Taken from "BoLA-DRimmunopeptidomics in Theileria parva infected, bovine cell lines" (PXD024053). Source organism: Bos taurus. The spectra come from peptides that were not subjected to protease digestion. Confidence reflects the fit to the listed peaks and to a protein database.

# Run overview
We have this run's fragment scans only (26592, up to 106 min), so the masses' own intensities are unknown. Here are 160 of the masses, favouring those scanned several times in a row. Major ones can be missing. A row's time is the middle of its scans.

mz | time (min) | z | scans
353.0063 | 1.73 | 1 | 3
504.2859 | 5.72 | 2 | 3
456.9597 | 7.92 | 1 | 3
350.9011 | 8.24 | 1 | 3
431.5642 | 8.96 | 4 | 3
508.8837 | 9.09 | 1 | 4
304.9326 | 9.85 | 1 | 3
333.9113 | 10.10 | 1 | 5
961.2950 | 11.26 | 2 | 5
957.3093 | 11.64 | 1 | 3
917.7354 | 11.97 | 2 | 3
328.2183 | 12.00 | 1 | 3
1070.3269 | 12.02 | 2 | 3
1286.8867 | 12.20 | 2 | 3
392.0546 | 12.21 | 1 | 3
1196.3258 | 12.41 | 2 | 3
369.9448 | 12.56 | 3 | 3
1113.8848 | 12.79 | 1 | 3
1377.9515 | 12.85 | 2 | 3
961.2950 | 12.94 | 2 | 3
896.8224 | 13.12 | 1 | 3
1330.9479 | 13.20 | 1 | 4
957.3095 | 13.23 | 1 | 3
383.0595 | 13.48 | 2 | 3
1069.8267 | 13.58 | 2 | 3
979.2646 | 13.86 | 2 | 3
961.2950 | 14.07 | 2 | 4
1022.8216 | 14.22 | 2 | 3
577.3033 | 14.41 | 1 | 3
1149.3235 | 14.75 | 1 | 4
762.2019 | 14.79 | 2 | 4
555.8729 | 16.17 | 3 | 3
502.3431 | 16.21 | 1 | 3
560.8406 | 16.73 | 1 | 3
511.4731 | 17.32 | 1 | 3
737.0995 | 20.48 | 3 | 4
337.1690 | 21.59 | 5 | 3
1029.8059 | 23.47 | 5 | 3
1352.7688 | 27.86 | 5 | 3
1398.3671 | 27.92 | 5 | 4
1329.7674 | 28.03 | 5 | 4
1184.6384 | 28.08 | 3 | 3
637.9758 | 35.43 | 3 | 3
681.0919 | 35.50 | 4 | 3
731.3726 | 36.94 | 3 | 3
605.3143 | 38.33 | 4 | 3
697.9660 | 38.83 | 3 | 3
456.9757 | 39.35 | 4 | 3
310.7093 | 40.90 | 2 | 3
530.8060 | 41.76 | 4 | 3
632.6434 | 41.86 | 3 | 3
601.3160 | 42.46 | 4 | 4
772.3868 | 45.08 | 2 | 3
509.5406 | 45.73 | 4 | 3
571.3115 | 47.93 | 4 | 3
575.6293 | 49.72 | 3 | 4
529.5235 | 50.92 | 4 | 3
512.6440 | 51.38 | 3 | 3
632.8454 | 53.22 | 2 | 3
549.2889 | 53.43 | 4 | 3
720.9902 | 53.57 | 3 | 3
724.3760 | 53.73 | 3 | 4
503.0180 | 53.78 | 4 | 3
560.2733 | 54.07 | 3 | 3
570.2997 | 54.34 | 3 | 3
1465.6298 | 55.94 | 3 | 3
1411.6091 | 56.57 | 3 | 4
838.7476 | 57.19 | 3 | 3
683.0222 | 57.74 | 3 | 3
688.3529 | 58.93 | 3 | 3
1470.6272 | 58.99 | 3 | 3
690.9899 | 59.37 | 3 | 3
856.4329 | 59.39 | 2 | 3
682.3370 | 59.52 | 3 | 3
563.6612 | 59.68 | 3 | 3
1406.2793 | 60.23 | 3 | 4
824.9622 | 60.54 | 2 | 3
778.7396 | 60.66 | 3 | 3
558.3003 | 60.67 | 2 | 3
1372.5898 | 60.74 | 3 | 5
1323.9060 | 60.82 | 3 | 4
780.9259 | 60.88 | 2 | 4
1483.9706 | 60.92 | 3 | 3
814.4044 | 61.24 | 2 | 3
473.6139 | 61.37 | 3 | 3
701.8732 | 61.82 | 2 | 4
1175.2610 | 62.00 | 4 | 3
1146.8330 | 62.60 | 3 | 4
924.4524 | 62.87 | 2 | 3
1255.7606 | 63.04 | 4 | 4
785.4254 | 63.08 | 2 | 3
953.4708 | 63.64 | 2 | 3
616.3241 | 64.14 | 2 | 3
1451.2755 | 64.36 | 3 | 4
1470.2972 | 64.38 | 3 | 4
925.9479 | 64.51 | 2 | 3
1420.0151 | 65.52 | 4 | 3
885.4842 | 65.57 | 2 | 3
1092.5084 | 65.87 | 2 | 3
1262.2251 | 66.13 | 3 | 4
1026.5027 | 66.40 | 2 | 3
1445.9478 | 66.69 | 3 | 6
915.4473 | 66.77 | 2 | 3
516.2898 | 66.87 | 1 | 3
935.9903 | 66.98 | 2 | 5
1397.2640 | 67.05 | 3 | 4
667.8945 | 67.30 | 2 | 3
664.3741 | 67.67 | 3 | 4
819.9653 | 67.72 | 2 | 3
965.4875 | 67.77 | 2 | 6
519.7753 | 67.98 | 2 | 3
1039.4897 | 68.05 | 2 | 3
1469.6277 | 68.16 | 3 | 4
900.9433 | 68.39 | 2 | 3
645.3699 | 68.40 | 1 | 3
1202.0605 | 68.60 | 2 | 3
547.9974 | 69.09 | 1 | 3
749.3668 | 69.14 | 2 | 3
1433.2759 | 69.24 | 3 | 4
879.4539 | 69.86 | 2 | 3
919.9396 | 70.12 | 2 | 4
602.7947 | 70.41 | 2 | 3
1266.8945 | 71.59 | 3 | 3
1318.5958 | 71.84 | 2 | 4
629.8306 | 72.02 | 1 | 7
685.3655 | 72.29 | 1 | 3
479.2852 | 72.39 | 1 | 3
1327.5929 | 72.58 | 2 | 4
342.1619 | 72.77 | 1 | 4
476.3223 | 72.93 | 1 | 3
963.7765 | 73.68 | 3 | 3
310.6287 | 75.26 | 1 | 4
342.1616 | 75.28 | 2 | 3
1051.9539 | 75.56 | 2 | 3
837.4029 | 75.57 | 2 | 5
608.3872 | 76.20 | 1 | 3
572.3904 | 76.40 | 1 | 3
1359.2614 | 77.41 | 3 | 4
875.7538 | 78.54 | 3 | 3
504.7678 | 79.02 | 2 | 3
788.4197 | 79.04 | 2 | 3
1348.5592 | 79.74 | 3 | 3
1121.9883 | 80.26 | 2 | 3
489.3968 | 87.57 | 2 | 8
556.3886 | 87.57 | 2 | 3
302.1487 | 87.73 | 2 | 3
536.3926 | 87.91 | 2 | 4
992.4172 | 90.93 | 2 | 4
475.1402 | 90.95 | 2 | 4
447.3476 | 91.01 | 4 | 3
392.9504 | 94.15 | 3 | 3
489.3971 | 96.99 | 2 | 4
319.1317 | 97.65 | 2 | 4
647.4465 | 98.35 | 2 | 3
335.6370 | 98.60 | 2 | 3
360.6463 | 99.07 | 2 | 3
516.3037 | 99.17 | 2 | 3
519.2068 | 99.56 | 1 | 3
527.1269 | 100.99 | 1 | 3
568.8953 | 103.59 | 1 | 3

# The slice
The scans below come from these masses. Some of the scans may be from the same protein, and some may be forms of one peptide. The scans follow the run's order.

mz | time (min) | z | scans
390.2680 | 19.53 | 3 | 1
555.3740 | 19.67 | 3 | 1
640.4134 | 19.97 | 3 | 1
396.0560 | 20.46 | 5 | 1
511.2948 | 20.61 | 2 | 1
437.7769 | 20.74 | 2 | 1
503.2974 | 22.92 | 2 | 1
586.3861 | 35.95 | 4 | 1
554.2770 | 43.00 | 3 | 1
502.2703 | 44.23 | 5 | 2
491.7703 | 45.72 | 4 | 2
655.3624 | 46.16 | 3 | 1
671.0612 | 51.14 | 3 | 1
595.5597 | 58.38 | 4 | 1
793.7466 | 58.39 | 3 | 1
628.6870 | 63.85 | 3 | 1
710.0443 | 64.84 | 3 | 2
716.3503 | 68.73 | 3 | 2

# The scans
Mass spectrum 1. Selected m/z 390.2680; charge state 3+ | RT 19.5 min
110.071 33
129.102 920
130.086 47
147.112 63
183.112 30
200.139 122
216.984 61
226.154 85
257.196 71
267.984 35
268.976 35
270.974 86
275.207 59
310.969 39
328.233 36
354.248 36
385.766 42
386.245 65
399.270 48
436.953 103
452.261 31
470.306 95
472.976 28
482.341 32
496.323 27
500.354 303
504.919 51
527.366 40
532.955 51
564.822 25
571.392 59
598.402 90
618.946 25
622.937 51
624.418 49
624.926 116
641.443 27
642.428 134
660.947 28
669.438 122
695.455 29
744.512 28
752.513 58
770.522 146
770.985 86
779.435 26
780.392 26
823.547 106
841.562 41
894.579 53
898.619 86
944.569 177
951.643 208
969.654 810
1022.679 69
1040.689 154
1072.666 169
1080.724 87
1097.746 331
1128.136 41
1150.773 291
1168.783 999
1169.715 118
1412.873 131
Hits:
- AKAKKAAPKKK, probability 99%
Identified fragments: {"1168.78": "p", "129.10": "y1-H2O", "969.65": "y9", "1097.75": "y10", "500.35": "y4", "770.52": "y7", "642.43": "y6", "200.14": "b2", "669.44": "b7", "598.40": "b6", "1080.72": "y10-NH3", "898.62": "y8", "257.20": "y2-H2O", "1022.68": "b10", "147.11": "y1", "275.21": "y2", "571.39": "y5", "894.58": "b9", "399.27": "b4", "130.09": "y1-NH3", "385.77": "y7^2+", "527.37": "b5", "328.23": "int(KAK)", "354.25": "int(PKK)", "482.34": "y4-H2O", "183.11": "b2-NH3", "641.44": "a7"}

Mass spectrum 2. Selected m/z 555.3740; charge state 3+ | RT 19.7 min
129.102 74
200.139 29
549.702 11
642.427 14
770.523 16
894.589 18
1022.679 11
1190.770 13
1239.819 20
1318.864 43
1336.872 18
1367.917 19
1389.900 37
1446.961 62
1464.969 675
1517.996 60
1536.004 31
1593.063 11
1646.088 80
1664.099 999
Relative to scan 1, the neutral mass is about 495.32 Da heavier. Recurring here: scan 1's b2, y6 and y7. Moved by the same mass: scan 1's b4 to 894.59 (b9 here), b5 to 1022.68 (b10 here), b9 to 1389.90 (b14 here), b10 to 1518.00 (b15 here), y9 to 1464.97 (y14 here).
Hits:
- AKPKAAKAKKAAPKKK, probability 99%
Identified fragments: {"1664.10": "p", "1464.97": "y14", "129.10": "y1-H2O", "1518.00": "b15", "1389.90": "b14", "200.14": "b2", "1239.82": "y12", "1367.92": "y13", "894.59": "b9", "770.52": "y7", "642.43": "y6", "1593.06": "y15", "1022.68": "b10"}

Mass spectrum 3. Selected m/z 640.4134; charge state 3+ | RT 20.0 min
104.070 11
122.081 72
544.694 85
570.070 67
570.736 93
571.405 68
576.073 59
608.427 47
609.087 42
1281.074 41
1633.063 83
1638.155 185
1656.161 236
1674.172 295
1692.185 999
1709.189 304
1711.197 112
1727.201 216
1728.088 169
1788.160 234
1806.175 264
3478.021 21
Hits: no confident match

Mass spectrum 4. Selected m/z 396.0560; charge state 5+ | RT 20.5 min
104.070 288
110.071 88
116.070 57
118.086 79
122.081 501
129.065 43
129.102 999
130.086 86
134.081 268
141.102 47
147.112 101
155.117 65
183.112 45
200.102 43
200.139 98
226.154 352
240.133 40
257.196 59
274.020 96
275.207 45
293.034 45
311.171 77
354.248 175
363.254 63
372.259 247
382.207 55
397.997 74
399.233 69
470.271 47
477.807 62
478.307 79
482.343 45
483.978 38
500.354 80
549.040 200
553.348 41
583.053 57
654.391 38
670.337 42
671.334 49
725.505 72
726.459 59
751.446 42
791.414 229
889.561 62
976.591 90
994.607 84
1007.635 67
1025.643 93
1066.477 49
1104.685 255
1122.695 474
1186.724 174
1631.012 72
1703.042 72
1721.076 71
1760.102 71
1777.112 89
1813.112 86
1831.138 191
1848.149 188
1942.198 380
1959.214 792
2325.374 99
Hits:
- KAGAAKAKKPAGATPKKPKK, probability 99%
Identified fragments: {"129.10": "y1-H2O", "1122.70": "y11", "1104.69": "y11-H2O", "372.26": "y3", "1848.15": "y19", "354.25": "y3-H2O", "147.11": "y1", "200.14": "b2", "1025.64": "y10", "1777.11": "y18", "130.09": "y1-NH3", "1813.11": "b19-NH3", "500.35": "y4", "311.17": "b4-NH3", "725.51": "y6", "399.23": "b5", "1007.64": "y10-H2O", "363.25": "y6^2+", "477.81": "y9^2+", "257.20": "y2-H2O", "726.46": "b8", "382.21": "b5-NH3", "482.34": "y4-H2O", "183.11": "b2-NH3", "275.21": "y2", "200.10": "int(AGA)", "240.13": "b3-NH3", "483.98": "y14^3+"}

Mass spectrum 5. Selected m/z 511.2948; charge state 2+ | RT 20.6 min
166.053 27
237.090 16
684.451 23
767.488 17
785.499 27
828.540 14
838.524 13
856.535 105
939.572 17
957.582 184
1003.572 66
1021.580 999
Hits:
- AKRKTVTAM(+15.99), probability 90%
Identified fragments: {"1021.58": "p", "856.54": "b8", "785.50": "b7", "166.05": "y1", "684.45": "b6", "767.49": "b7-H2O", "237.09": "y2", "828.54": "a8", "838.52": "b8-H2O"}

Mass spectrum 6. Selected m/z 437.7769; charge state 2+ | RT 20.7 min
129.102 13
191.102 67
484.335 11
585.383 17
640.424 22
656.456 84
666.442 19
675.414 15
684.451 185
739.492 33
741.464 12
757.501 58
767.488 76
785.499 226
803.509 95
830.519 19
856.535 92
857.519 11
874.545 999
Hits:
- AKRKTVTA, probability 99%
Identified fragments: {"874.55": "p", "785.50": "b7", "684.45": "b6", "803.51": "y7", "656.46": "a6", "767.49": "b7-H2O", "191.10": "y2", "757.50": "a7", "666.44": "b6-H2O", "585.38": "b5", "675.41": "y6", "484.34": "b4"}

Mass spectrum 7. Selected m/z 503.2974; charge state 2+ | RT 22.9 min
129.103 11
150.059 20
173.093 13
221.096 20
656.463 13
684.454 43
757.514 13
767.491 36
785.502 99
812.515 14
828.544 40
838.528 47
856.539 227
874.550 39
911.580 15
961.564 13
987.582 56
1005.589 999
Compared with scan 5, the neutral mass is about 15.99 Da lighter. The peaks in common include scan 5's b6, b7 and b8. Moved by the same mass: scan 5's y1 to 150.06, y2 to 221.10.
Hits:
- AKRKTVTAM, probability 90%
Identified fragments: {"1005.59": "p", "856.54": "b8", "785.50": "b7", "838.53": "b8-H2O", "684.45": "b6", "828.54": "a8", "767.49": "b7-H2O", "221.10": "y2", "150.06": "y1", "656.46": "a6"}

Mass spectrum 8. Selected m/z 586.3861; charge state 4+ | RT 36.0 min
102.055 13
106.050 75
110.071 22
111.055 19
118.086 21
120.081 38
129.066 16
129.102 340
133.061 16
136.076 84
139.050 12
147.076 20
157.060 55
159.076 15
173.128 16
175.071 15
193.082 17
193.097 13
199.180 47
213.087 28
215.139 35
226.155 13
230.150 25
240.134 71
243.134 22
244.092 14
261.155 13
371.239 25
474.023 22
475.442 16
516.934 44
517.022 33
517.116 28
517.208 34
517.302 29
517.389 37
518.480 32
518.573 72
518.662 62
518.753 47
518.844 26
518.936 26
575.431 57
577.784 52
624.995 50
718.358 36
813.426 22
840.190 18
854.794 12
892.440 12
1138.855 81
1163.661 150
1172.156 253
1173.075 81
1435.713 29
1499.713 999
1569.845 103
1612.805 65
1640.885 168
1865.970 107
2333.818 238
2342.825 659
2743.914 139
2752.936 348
Hits: not identified

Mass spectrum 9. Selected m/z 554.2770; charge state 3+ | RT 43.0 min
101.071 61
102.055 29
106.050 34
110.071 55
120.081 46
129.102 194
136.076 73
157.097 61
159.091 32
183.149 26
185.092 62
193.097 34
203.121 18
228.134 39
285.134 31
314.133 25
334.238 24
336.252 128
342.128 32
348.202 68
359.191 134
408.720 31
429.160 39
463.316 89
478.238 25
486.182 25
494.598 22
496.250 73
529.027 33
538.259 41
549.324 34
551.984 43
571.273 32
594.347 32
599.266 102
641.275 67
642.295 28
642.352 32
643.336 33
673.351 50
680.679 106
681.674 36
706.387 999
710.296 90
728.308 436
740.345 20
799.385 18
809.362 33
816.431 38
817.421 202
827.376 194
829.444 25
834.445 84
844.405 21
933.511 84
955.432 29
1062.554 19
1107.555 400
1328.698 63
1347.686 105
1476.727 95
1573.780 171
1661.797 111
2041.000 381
Hits:
- SPEDGLEVQPLHPDK, probability 99%
Identified fragments: {"706.39": "y6", "728.31": "b7", "817.42": "y7-NH3", "129.10": "y1-H2O", "827.38": "b8", "1573.78": "y14", "359.19": "y3", "1347.69": "y12", "599.27": "b6", "1476.73": "y13", "710.30": "b7-H2O", "933.51": "y8", "834.45": "y7", "496.25": "y4", "348.20": "int(PLH)", "641.28": "int(PEDGLE)", "185.09": "b2", "101.07": "imm. Q", "157.10": "a2", "110.07": "imm. H", "228.13": "int(VQ)", "429.16": "b4", "816.43": "y7-H2O", "809.36": "b8-H2O", "571.27": "a6", "342.13": "int(PED)", "408.72": "y7-H2O^2+", "955.43": "b9", "102.06": "imm. E", "478.24": "y4-H2O", "314.13": "b3", "486.18": "b5", "1062.55": "y9", "799.39": "a8"}

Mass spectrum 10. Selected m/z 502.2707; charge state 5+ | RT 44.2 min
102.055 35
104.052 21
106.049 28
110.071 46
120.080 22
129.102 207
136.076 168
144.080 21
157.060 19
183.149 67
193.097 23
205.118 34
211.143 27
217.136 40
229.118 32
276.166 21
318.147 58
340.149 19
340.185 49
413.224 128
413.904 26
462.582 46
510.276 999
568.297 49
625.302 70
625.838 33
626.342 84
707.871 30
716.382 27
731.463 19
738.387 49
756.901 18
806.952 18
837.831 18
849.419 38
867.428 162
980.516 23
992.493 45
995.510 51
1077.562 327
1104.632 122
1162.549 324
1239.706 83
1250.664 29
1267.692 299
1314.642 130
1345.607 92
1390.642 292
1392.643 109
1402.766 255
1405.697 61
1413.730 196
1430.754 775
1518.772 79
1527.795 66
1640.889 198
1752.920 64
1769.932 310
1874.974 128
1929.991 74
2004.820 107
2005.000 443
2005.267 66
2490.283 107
Hits:
- KELKALFHHYYPIEIDPHRT, probability 99%
Identified fragments: {"510.28": "y4", "1430.75": "b11", "1077.56": "y9", "1769.93": "b14", "1267.69": "b10", "1402.77": "a11", "1640.89": "b13", "1413.73": "b11-NH3", "136.08": "imm. Y", "867.43": "y7", "413.22": "y3", "1104.63": "b9", "625.30": "y5", "183.15": "int(PI-CO)", "1527.80": "b12", "1752.92": "b14-NH3", "568.30": "int(PIEID)", "340.19": "int(PIE)", "738.39": "y6", "110.07": "imm. H", "849.42": "y7-H2O", "102.06": "y1-H2O", "625.84": "b10-NH3^2+", "229.12": "int(ID)", "1250.66": "b10-NH3", "211.14": "int(PI)", "980.52": "y8", "120.08": "imm. F", "276.17": "y2"}

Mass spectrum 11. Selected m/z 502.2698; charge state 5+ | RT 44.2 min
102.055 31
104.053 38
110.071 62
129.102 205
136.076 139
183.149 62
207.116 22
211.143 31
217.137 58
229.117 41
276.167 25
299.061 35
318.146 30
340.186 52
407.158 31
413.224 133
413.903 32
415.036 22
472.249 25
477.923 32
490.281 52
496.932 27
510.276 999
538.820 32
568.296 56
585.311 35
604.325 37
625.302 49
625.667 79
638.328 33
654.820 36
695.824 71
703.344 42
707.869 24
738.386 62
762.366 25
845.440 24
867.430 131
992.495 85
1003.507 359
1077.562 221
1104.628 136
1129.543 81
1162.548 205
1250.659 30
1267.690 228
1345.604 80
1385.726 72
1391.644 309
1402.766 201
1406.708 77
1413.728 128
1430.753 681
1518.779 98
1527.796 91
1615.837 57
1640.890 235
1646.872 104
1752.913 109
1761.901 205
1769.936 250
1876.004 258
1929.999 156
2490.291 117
Same precursor as scan 10 and at about the same time. Shared peaks include that scan's b14, y2, y3, y4, y5, y6, y7 and y9.
Hits:
- KELKALFHHYYPIEIDPHRT, probability 99%
Identified fragments: {"510.28": "y4", "1430.75": "b11", "1769.94": "b14", "1640.89": "b13", "1267.69": "b10", "1077.56": "y9", "1402.77": "a11", "136.08": "imm. Y", "1104.63": "b9", "413.22": "y3", "867.43": "y7", "1413.73": "b11-NH3", "1752.91": "b14-NH3", "1527.80": "b12", "738.39": "y6", "183.15": "int(PI-CO)", "110.07": "imm. H", "568.30": "int(PIEID)", "340.19": "int(PIE)", "625.30": "y5", "229.12": "int(ID)", "211.14": "int(PI)", "102.06": "y1-H2O", "1250.66": "b10-NH3", "276.17": "y2", "762.37": "y12-NH3^2+", "207.12": "y3^2+"}

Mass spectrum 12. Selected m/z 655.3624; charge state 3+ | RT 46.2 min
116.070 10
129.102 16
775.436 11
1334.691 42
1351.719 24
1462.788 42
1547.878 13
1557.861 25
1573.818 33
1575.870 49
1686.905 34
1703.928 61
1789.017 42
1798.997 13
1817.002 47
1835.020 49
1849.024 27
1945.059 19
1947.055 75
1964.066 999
Hits:
- EQRGGRVFIYQKIQLE, probability 90%
Identified fragments: {"1964.07": "p", "1703.93": "b14", "1575.87": "b13", "1835.02": "y15", "1817.00": "b15", "1789.02": "a15", "1462.79": "b12", "1334.69": "b11", "1686.91": "b14-NH3", "1557.86": "b13-H2O", "1547.88": "a13", "1799.00": "b15-H2O"}

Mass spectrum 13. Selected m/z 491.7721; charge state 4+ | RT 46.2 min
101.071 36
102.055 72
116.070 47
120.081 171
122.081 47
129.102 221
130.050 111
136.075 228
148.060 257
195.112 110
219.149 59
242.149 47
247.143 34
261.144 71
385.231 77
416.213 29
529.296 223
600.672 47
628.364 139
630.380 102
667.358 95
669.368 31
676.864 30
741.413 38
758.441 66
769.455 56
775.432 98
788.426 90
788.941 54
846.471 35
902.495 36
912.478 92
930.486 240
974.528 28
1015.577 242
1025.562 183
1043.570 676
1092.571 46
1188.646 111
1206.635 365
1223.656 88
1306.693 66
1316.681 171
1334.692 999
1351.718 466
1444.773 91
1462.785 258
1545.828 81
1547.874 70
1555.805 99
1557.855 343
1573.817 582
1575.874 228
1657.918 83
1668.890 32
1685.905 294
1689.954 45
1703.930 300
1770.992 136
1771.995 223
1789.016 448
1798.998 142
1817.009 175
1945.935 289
The same neutral mass as scan 12, at another charge and at about the same time. Shared peaks include that scan's b11, b12, b13, b14 and b15.
Hits:
- EQRGGRVFIYQKIQLE, probability 99%
Identified fragments: {"1334.69": "b11", "1043.57": "b9", "1789.02": "a15", "1206.64": "b10", "1557.86": "b13-H2O", "1703.93": "b14", "1685.91": "b14-H2O", "1462.79": "b12", "148.06": "y1", "1015.58": "a9", "930.49": "b8", "1575.87": "b13", "136.08": "imm. Y", "1025.56": "b9-H2O", "1817.01": "b15", "120.08": "imm. F", "1316.68": "b11-H2O", "1799.00": "b15-H2O", "130.05": "y1-H2O", "630.38": "y5", "912.48": "b8-H2O", "1444.77": "b12-H2O", "102.06": "a1", "261.14": "y2", "1547.87": "a13", "1306.69": "a11", "758.44": "y6", "219.15": "int(VF-CO)", "242.15": "int(IQ)", "741.41": "y6-NH3", "101.07": "imm. Q", "902.50": "a8", "247.14": "int(VF)"}

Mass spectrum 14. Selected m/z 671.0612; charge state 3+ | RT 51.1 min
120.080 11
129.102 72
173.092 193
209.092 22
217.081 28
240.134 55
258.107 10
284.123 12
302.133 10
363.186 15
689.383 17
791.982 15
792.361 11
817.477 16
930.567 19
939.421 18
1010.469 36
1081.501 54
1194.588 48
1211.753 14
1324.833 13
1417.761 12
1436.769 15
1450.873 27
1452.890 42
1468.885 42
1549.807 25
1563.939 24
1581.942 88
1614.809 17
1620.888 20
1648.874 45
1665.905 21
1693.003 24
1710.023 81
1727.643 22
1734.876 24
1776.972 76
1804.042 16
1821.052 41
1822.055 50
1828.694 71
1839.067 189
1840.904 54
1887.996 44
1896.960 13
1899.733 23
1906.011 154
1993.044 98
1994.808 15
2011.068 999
Hits:
- EKPALKVFKNITVIQEPG, probability 60%
- none of these, probability 40%
Identified fragments: {"173.09": "y2", "1839.07": "b16", "1710.02": "b15", "240.13": "b2-H2O", "1822.06": "b16-NH3", "1468.89": "b13", "1821.05": "b16-H2O", "1450.87": "b13-H2O", "1693.00": "b15-NH3", "284.12": "y3-H2O", "120.08": "imm. F", "302.13": "y3"}
Probably co-isolated: ASDGRFASFAAIKINVKES, charge 3, m/z 671.03; its peaks: y3 363.19, y6 689.38, b8 792.36, y7 817.48, b10 1010.47, b11 1081.50, b12 1194.59, b15 1549.81, b16 1648.87, b17 1776.97, b18 1906.01

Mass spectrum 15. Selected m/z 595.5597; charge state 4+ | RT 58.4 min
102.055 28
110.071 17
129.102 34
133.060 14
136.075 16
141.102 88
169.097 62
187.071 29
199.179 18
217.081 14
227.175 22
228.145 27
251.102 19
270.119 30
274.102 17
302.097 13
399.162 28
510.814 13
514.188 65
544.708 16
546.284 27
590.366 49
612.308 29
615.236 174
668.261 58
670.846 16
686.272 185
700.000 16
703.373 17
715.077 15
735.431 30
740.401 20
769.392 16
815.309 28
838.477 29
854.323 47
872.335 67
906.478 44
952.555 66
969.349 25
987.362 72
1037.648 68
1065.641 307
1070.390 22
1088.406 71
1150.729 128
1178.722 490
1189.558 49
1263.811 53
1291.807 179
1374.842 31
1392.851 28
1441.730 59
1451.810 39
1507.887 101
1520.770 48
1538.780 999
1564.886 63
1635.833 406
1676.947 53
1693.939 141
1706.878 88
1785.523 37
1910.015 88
Hits:
- ARPDATKVLIIITDGEATDEHN, probability 99%
Identified fragments: {"1178.72": "b11", "1065.64": "b10", "686.27": "y6", "1291.81": "b12", "615.24": "y5", "1693.94": "b16", "1150.73": "a11", "1507.89": "b14", "987.36": "y9", "1088.41": "y10", "1037.65": "a10", "872.34": "y8", "952.56": "b9", "514.19": "y4", "668.26": "y6-H2O", "1263.81": "a12", "854.32": "y8-H2O", "1374.84": "b13-H2O", "270.12": "y2", "838.48": "b16-H2O^2+", "187.07": "int(DA)", "612.31": "b6", "815.31": "y7", "399.16": "y3", "1392.85": "b13", "102.06": "imm. E", "228.15": "b2", "969.35": "y9-H2O", "1070.39": "y10-H2O", "227.18": "int(LI)", "740.40": "b7", "199.18": "int(LI-CO)", "274.10": "int(TDG)", "110.07": "imm. H", "544.71": "y10^2+", "133.06": "y1", "217.08": "int(TD)", "302.10": "int(DGE)"}

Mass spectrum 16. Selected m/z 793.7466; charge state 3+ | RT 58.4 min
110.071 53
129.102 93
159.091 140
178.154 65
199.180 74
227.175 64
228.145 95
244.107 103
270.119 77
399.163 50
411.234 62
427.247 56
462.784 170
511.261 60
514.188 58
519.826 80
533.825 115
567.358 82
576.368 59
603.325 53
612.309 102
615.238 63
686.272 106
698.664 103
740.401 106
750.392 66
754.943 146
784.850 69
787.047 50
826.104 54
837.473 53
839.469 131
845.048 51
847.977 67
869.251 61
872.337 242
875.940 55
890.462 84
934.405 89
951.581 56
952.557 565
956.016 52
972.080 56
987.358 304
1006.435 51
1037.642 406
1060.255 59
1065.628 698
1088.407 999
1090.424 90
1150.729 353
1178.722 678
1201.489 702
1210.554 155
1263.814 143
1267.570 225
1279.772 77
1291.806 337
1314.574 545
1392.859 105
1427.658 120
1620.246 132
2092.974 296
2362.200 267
The same neutral mass as scan 15, at another charge and at about the same time. The peaks in common include scan 15's y2, y3, y4, y5, y6, y8, y9 and y10.
Hits:
- ARPDATKVLIIITDGEATDEHN, probability 99%
Identified fragments: {"1088.41": "y10", "1201.49": "y11", "1065.63": "b10", "1178.72": "b11", "952.56": "b9", "1314.57": "y12", "1037.64": "a10", "1150.73": "a11", "1291.81": "b12", "987.36": "y9", "872.34": "y8", "1263.81": "a12", "839.47": "b8", "1427.66": "y13", "686.27": "y6", "740.40": "b7", "1392.86": "b13", "612.31": "b6", "228.15": "b2", "270.12": "y2", "199.18": "int(LI-CO)", "227.18": "int(LI)", "615.24": "y5", "411.23": "b8-H2O^2+", "511.26": "b5", "514.19": "y4", "875.94": "y16-NH3^2+", "110.07": "imm. H", "399.16": "y3"}

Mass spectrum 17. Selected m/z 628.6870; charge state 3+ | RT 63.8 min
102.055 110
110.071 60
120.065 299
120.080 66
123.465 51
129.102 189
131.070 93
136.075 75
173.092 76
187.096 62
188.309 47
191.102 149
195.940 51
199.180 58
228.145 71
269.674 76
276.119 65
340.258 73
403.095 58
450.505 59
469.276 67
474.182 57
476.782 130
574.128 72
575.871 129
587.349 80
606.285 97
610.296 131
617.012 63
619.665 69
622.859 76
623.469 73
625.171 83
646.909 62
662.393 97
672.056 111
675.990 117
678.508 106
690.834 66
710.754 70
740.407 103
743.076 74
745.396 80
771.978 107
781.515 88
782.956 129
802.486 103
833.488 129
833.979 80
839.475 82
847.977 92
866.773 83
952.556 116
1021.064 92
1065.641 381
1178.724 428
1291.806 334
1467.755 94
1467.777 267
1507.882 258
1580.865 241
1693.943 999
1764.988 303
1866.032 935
Against scan 15, the neutral mass is about 495.17 Da lighter. Shared peaks include scan 15's b2, b7, b9, b10, b11, b12, b14 and b16. Shifted by that mass: scan 15's y5 to 120.07 (y1 here), y6 to 191.10 (y2 here).
Hits:
- ARPDATKVLIIITDGEAT, probability 99%
Identified fragments: {"1693.94": "b16", "1178.72": "b11", "1065.64": "b10", "1291.81": "b12", "1764.99": "b17", "120.07": "y1", "1507.88": "b14", "191.10": "y2", "476.78": "b9^2+", "782.96": "b15^2+", "952.56": "b9", "102.06": "y1-H2O", "740.41": "b7", "839.48": "b8", "173.09": "y2-H2O", "340.26": "int(LII)", "228.15": "b2", "474.18": "y5-H2O"}

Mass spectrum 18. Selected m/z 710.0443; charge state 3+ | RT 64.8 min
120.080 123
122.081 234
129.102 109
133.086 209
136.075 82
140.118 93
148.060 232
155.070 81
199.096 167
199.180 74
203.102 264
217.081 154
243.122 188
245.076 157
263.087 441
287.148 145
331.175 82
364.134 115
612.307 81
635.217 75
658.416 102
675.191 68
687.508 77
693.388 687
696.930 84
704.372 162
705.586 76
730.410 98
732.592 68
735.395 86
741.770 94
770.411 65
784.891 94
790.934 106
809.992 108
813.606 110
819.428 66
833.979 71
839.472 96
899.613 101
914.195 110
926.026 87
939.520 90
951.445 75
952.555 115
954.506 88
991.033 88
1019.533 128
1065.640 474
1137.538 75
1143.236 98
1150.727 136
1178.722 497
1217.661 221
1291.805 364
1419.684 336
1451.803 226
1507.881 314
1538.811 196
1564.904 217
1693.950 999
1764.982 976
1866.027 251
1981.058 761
Compared with scan 17, the neutral mass is about 244.07 Da heavier. Recurring here: scan 17's b8, b9, b10, b11, b12, b14, b16 and b17. Moved by the same mass: that scan's y1 to 364.13 (y3 here).
Hits:
- ARPDATKVLIIITDGEATDE, probability 99%
Identified fragments: {"1693.95": "b16", "1764.98": "b17", "1981.06": "b19", "1178.72": "b11", "1065.64": "b10", "263.09": "y2", "1291.81": "b12", "1507.88": "b14", "1866.03": "b18", "148.06": "y1", "1564.90": "b15", "704.37": "p-NH3^3+", "245.08": "y2-H2O", "217.08": "int(TD)", "1150.73": "a11", "364.13": "y3", "952.56": "b9", "839.47": "b8", "991.03": "b19^2+", "696.93": "b13^2+", "612.31": "b6"}

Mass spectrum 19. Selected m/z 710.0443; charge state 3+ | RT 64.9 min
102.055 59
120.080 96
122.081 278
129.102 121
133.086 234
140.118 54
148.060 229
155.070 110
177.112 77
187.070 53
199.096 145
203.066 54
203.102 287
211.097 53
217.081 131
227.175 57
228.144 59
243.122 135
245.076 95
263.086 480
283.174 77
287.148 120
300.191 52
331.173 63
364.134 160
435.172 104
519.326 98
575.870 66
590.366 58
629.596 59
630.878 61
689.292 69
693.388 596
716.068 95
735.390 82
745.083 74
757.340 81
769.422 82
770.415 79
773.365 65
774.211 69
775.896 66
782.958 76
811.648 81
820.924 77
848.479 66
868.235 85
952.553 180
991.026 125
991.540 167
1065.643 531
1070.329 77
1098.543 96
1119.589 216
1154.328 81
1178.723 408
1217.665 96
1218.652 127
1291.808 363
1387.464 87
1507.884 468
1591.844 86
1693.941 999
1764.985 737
The same precursor as scan 18 and at about the same time. Recurring here: scan 18's b12, b14, b16, b17, b19^2+, y1, y2 and y3.
Hits:
- ARPDATKVLIIITDGEATDE, probability 99%
Identified fragments: {"1693.94": "b16", "1764.99": "b17", "1065.64": "b10", "263.09": "y2", "1507.88": "b14", "1178.72": "b11", "1291.81": "b12", "148.06": "y1", "952.55": "b9", "364.13": "y3", "217.08": "int(TD)", "991.03": "b19^2+", "435.17": "y4", "245.08": "y2-H2O", "782.96": "b15^2+", "228.14": "b2", "102.06": "imm. E", "227.18": "int(LI)", "187.07": "int(DA)"}

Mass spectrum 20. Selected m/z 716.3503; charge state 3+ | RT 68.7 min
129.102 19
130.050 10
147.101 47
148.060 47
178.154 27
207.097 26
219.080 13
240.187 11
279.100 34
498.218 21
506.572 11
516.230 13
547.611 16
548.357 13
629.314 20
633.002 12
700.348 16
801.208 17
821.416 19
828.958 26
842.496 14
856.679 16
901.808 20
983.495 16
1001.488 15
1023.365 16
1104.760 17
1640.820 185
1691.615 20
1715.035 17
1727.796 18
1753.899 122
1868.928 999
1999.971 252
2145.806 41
Hits: no peptide assigned

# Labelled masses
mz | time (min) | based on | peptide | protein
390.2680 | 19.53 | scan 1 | AKAKKAAPKKK | H1-5
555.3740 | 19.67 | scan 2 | AKPKAAKAKKAAPKKK | H1-5
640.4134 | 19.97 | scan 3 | unlabelled | -
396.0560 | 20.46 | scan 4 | KAGAAKAKKPAGATPKKPKK | H1-5
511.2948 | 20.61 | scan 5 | AKRKTVTAM(+15.99) | Histone H4 (P62803)
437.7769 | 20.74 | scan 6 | AKRKTVTA | Histone H4 (P62803)
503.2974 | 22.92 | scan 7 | AKRKTVTAM | Histone H4 (P62803)
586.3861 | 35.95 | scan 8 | unlabelled | -
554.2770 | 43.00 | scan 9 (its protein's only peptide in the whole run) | SPEDGLEVQPLHPDK | SLC6A9 (rests on one peptide)
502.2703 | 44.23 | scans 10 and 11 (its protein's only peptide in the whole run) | KELKALFHHYYPIEIDPHRT | NT5C3B (rests on one peptide)
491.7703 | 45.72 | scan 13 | EQRGGRVFIYQKIQLE | ITGAL
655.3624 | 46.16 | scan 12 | EQRGGRVFIYQKIQLE | ITGAL
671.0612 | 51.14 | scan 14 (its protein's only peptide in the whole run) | EKPALKVFKNITVIQEPG (uncertain) | CPSF3, if the peptide is right (rests on one peptide)
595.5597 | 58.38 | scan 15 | ARPDATKVLIIITDGEATDEHN | ITGAL
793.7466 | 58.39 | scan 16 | ARPDATKVLIIITDGEATDEHN | ITGAL
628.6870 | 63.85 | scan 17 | ARPDATKVLIIITDGEAT | ITGAL
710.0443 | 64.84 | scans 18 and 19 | ARPDATKVLIIITDGEATDE | ITGAL
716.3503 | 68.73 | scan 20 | unlabelled | -

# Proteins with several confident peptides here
- Scans 1, 2 and 4: 3 peptides of H1.5 linker histone, cluster member (H1-5, A0AAA9S219). These scans cover residues 125-144 and 211-226 of its 226 residues.
- Scans 5, 6 and 7: 2 peptides of Histone H4 (P62803). These scans cover residues 77-85 of its 103 residues.
- Scans 12, 13, 15, 16, 17, 18 and 19: 4 peptides of Integrin alpha-L (ITGAL, P61625). These scans cover residues 248-269 and 485-500 of its 1165 residues.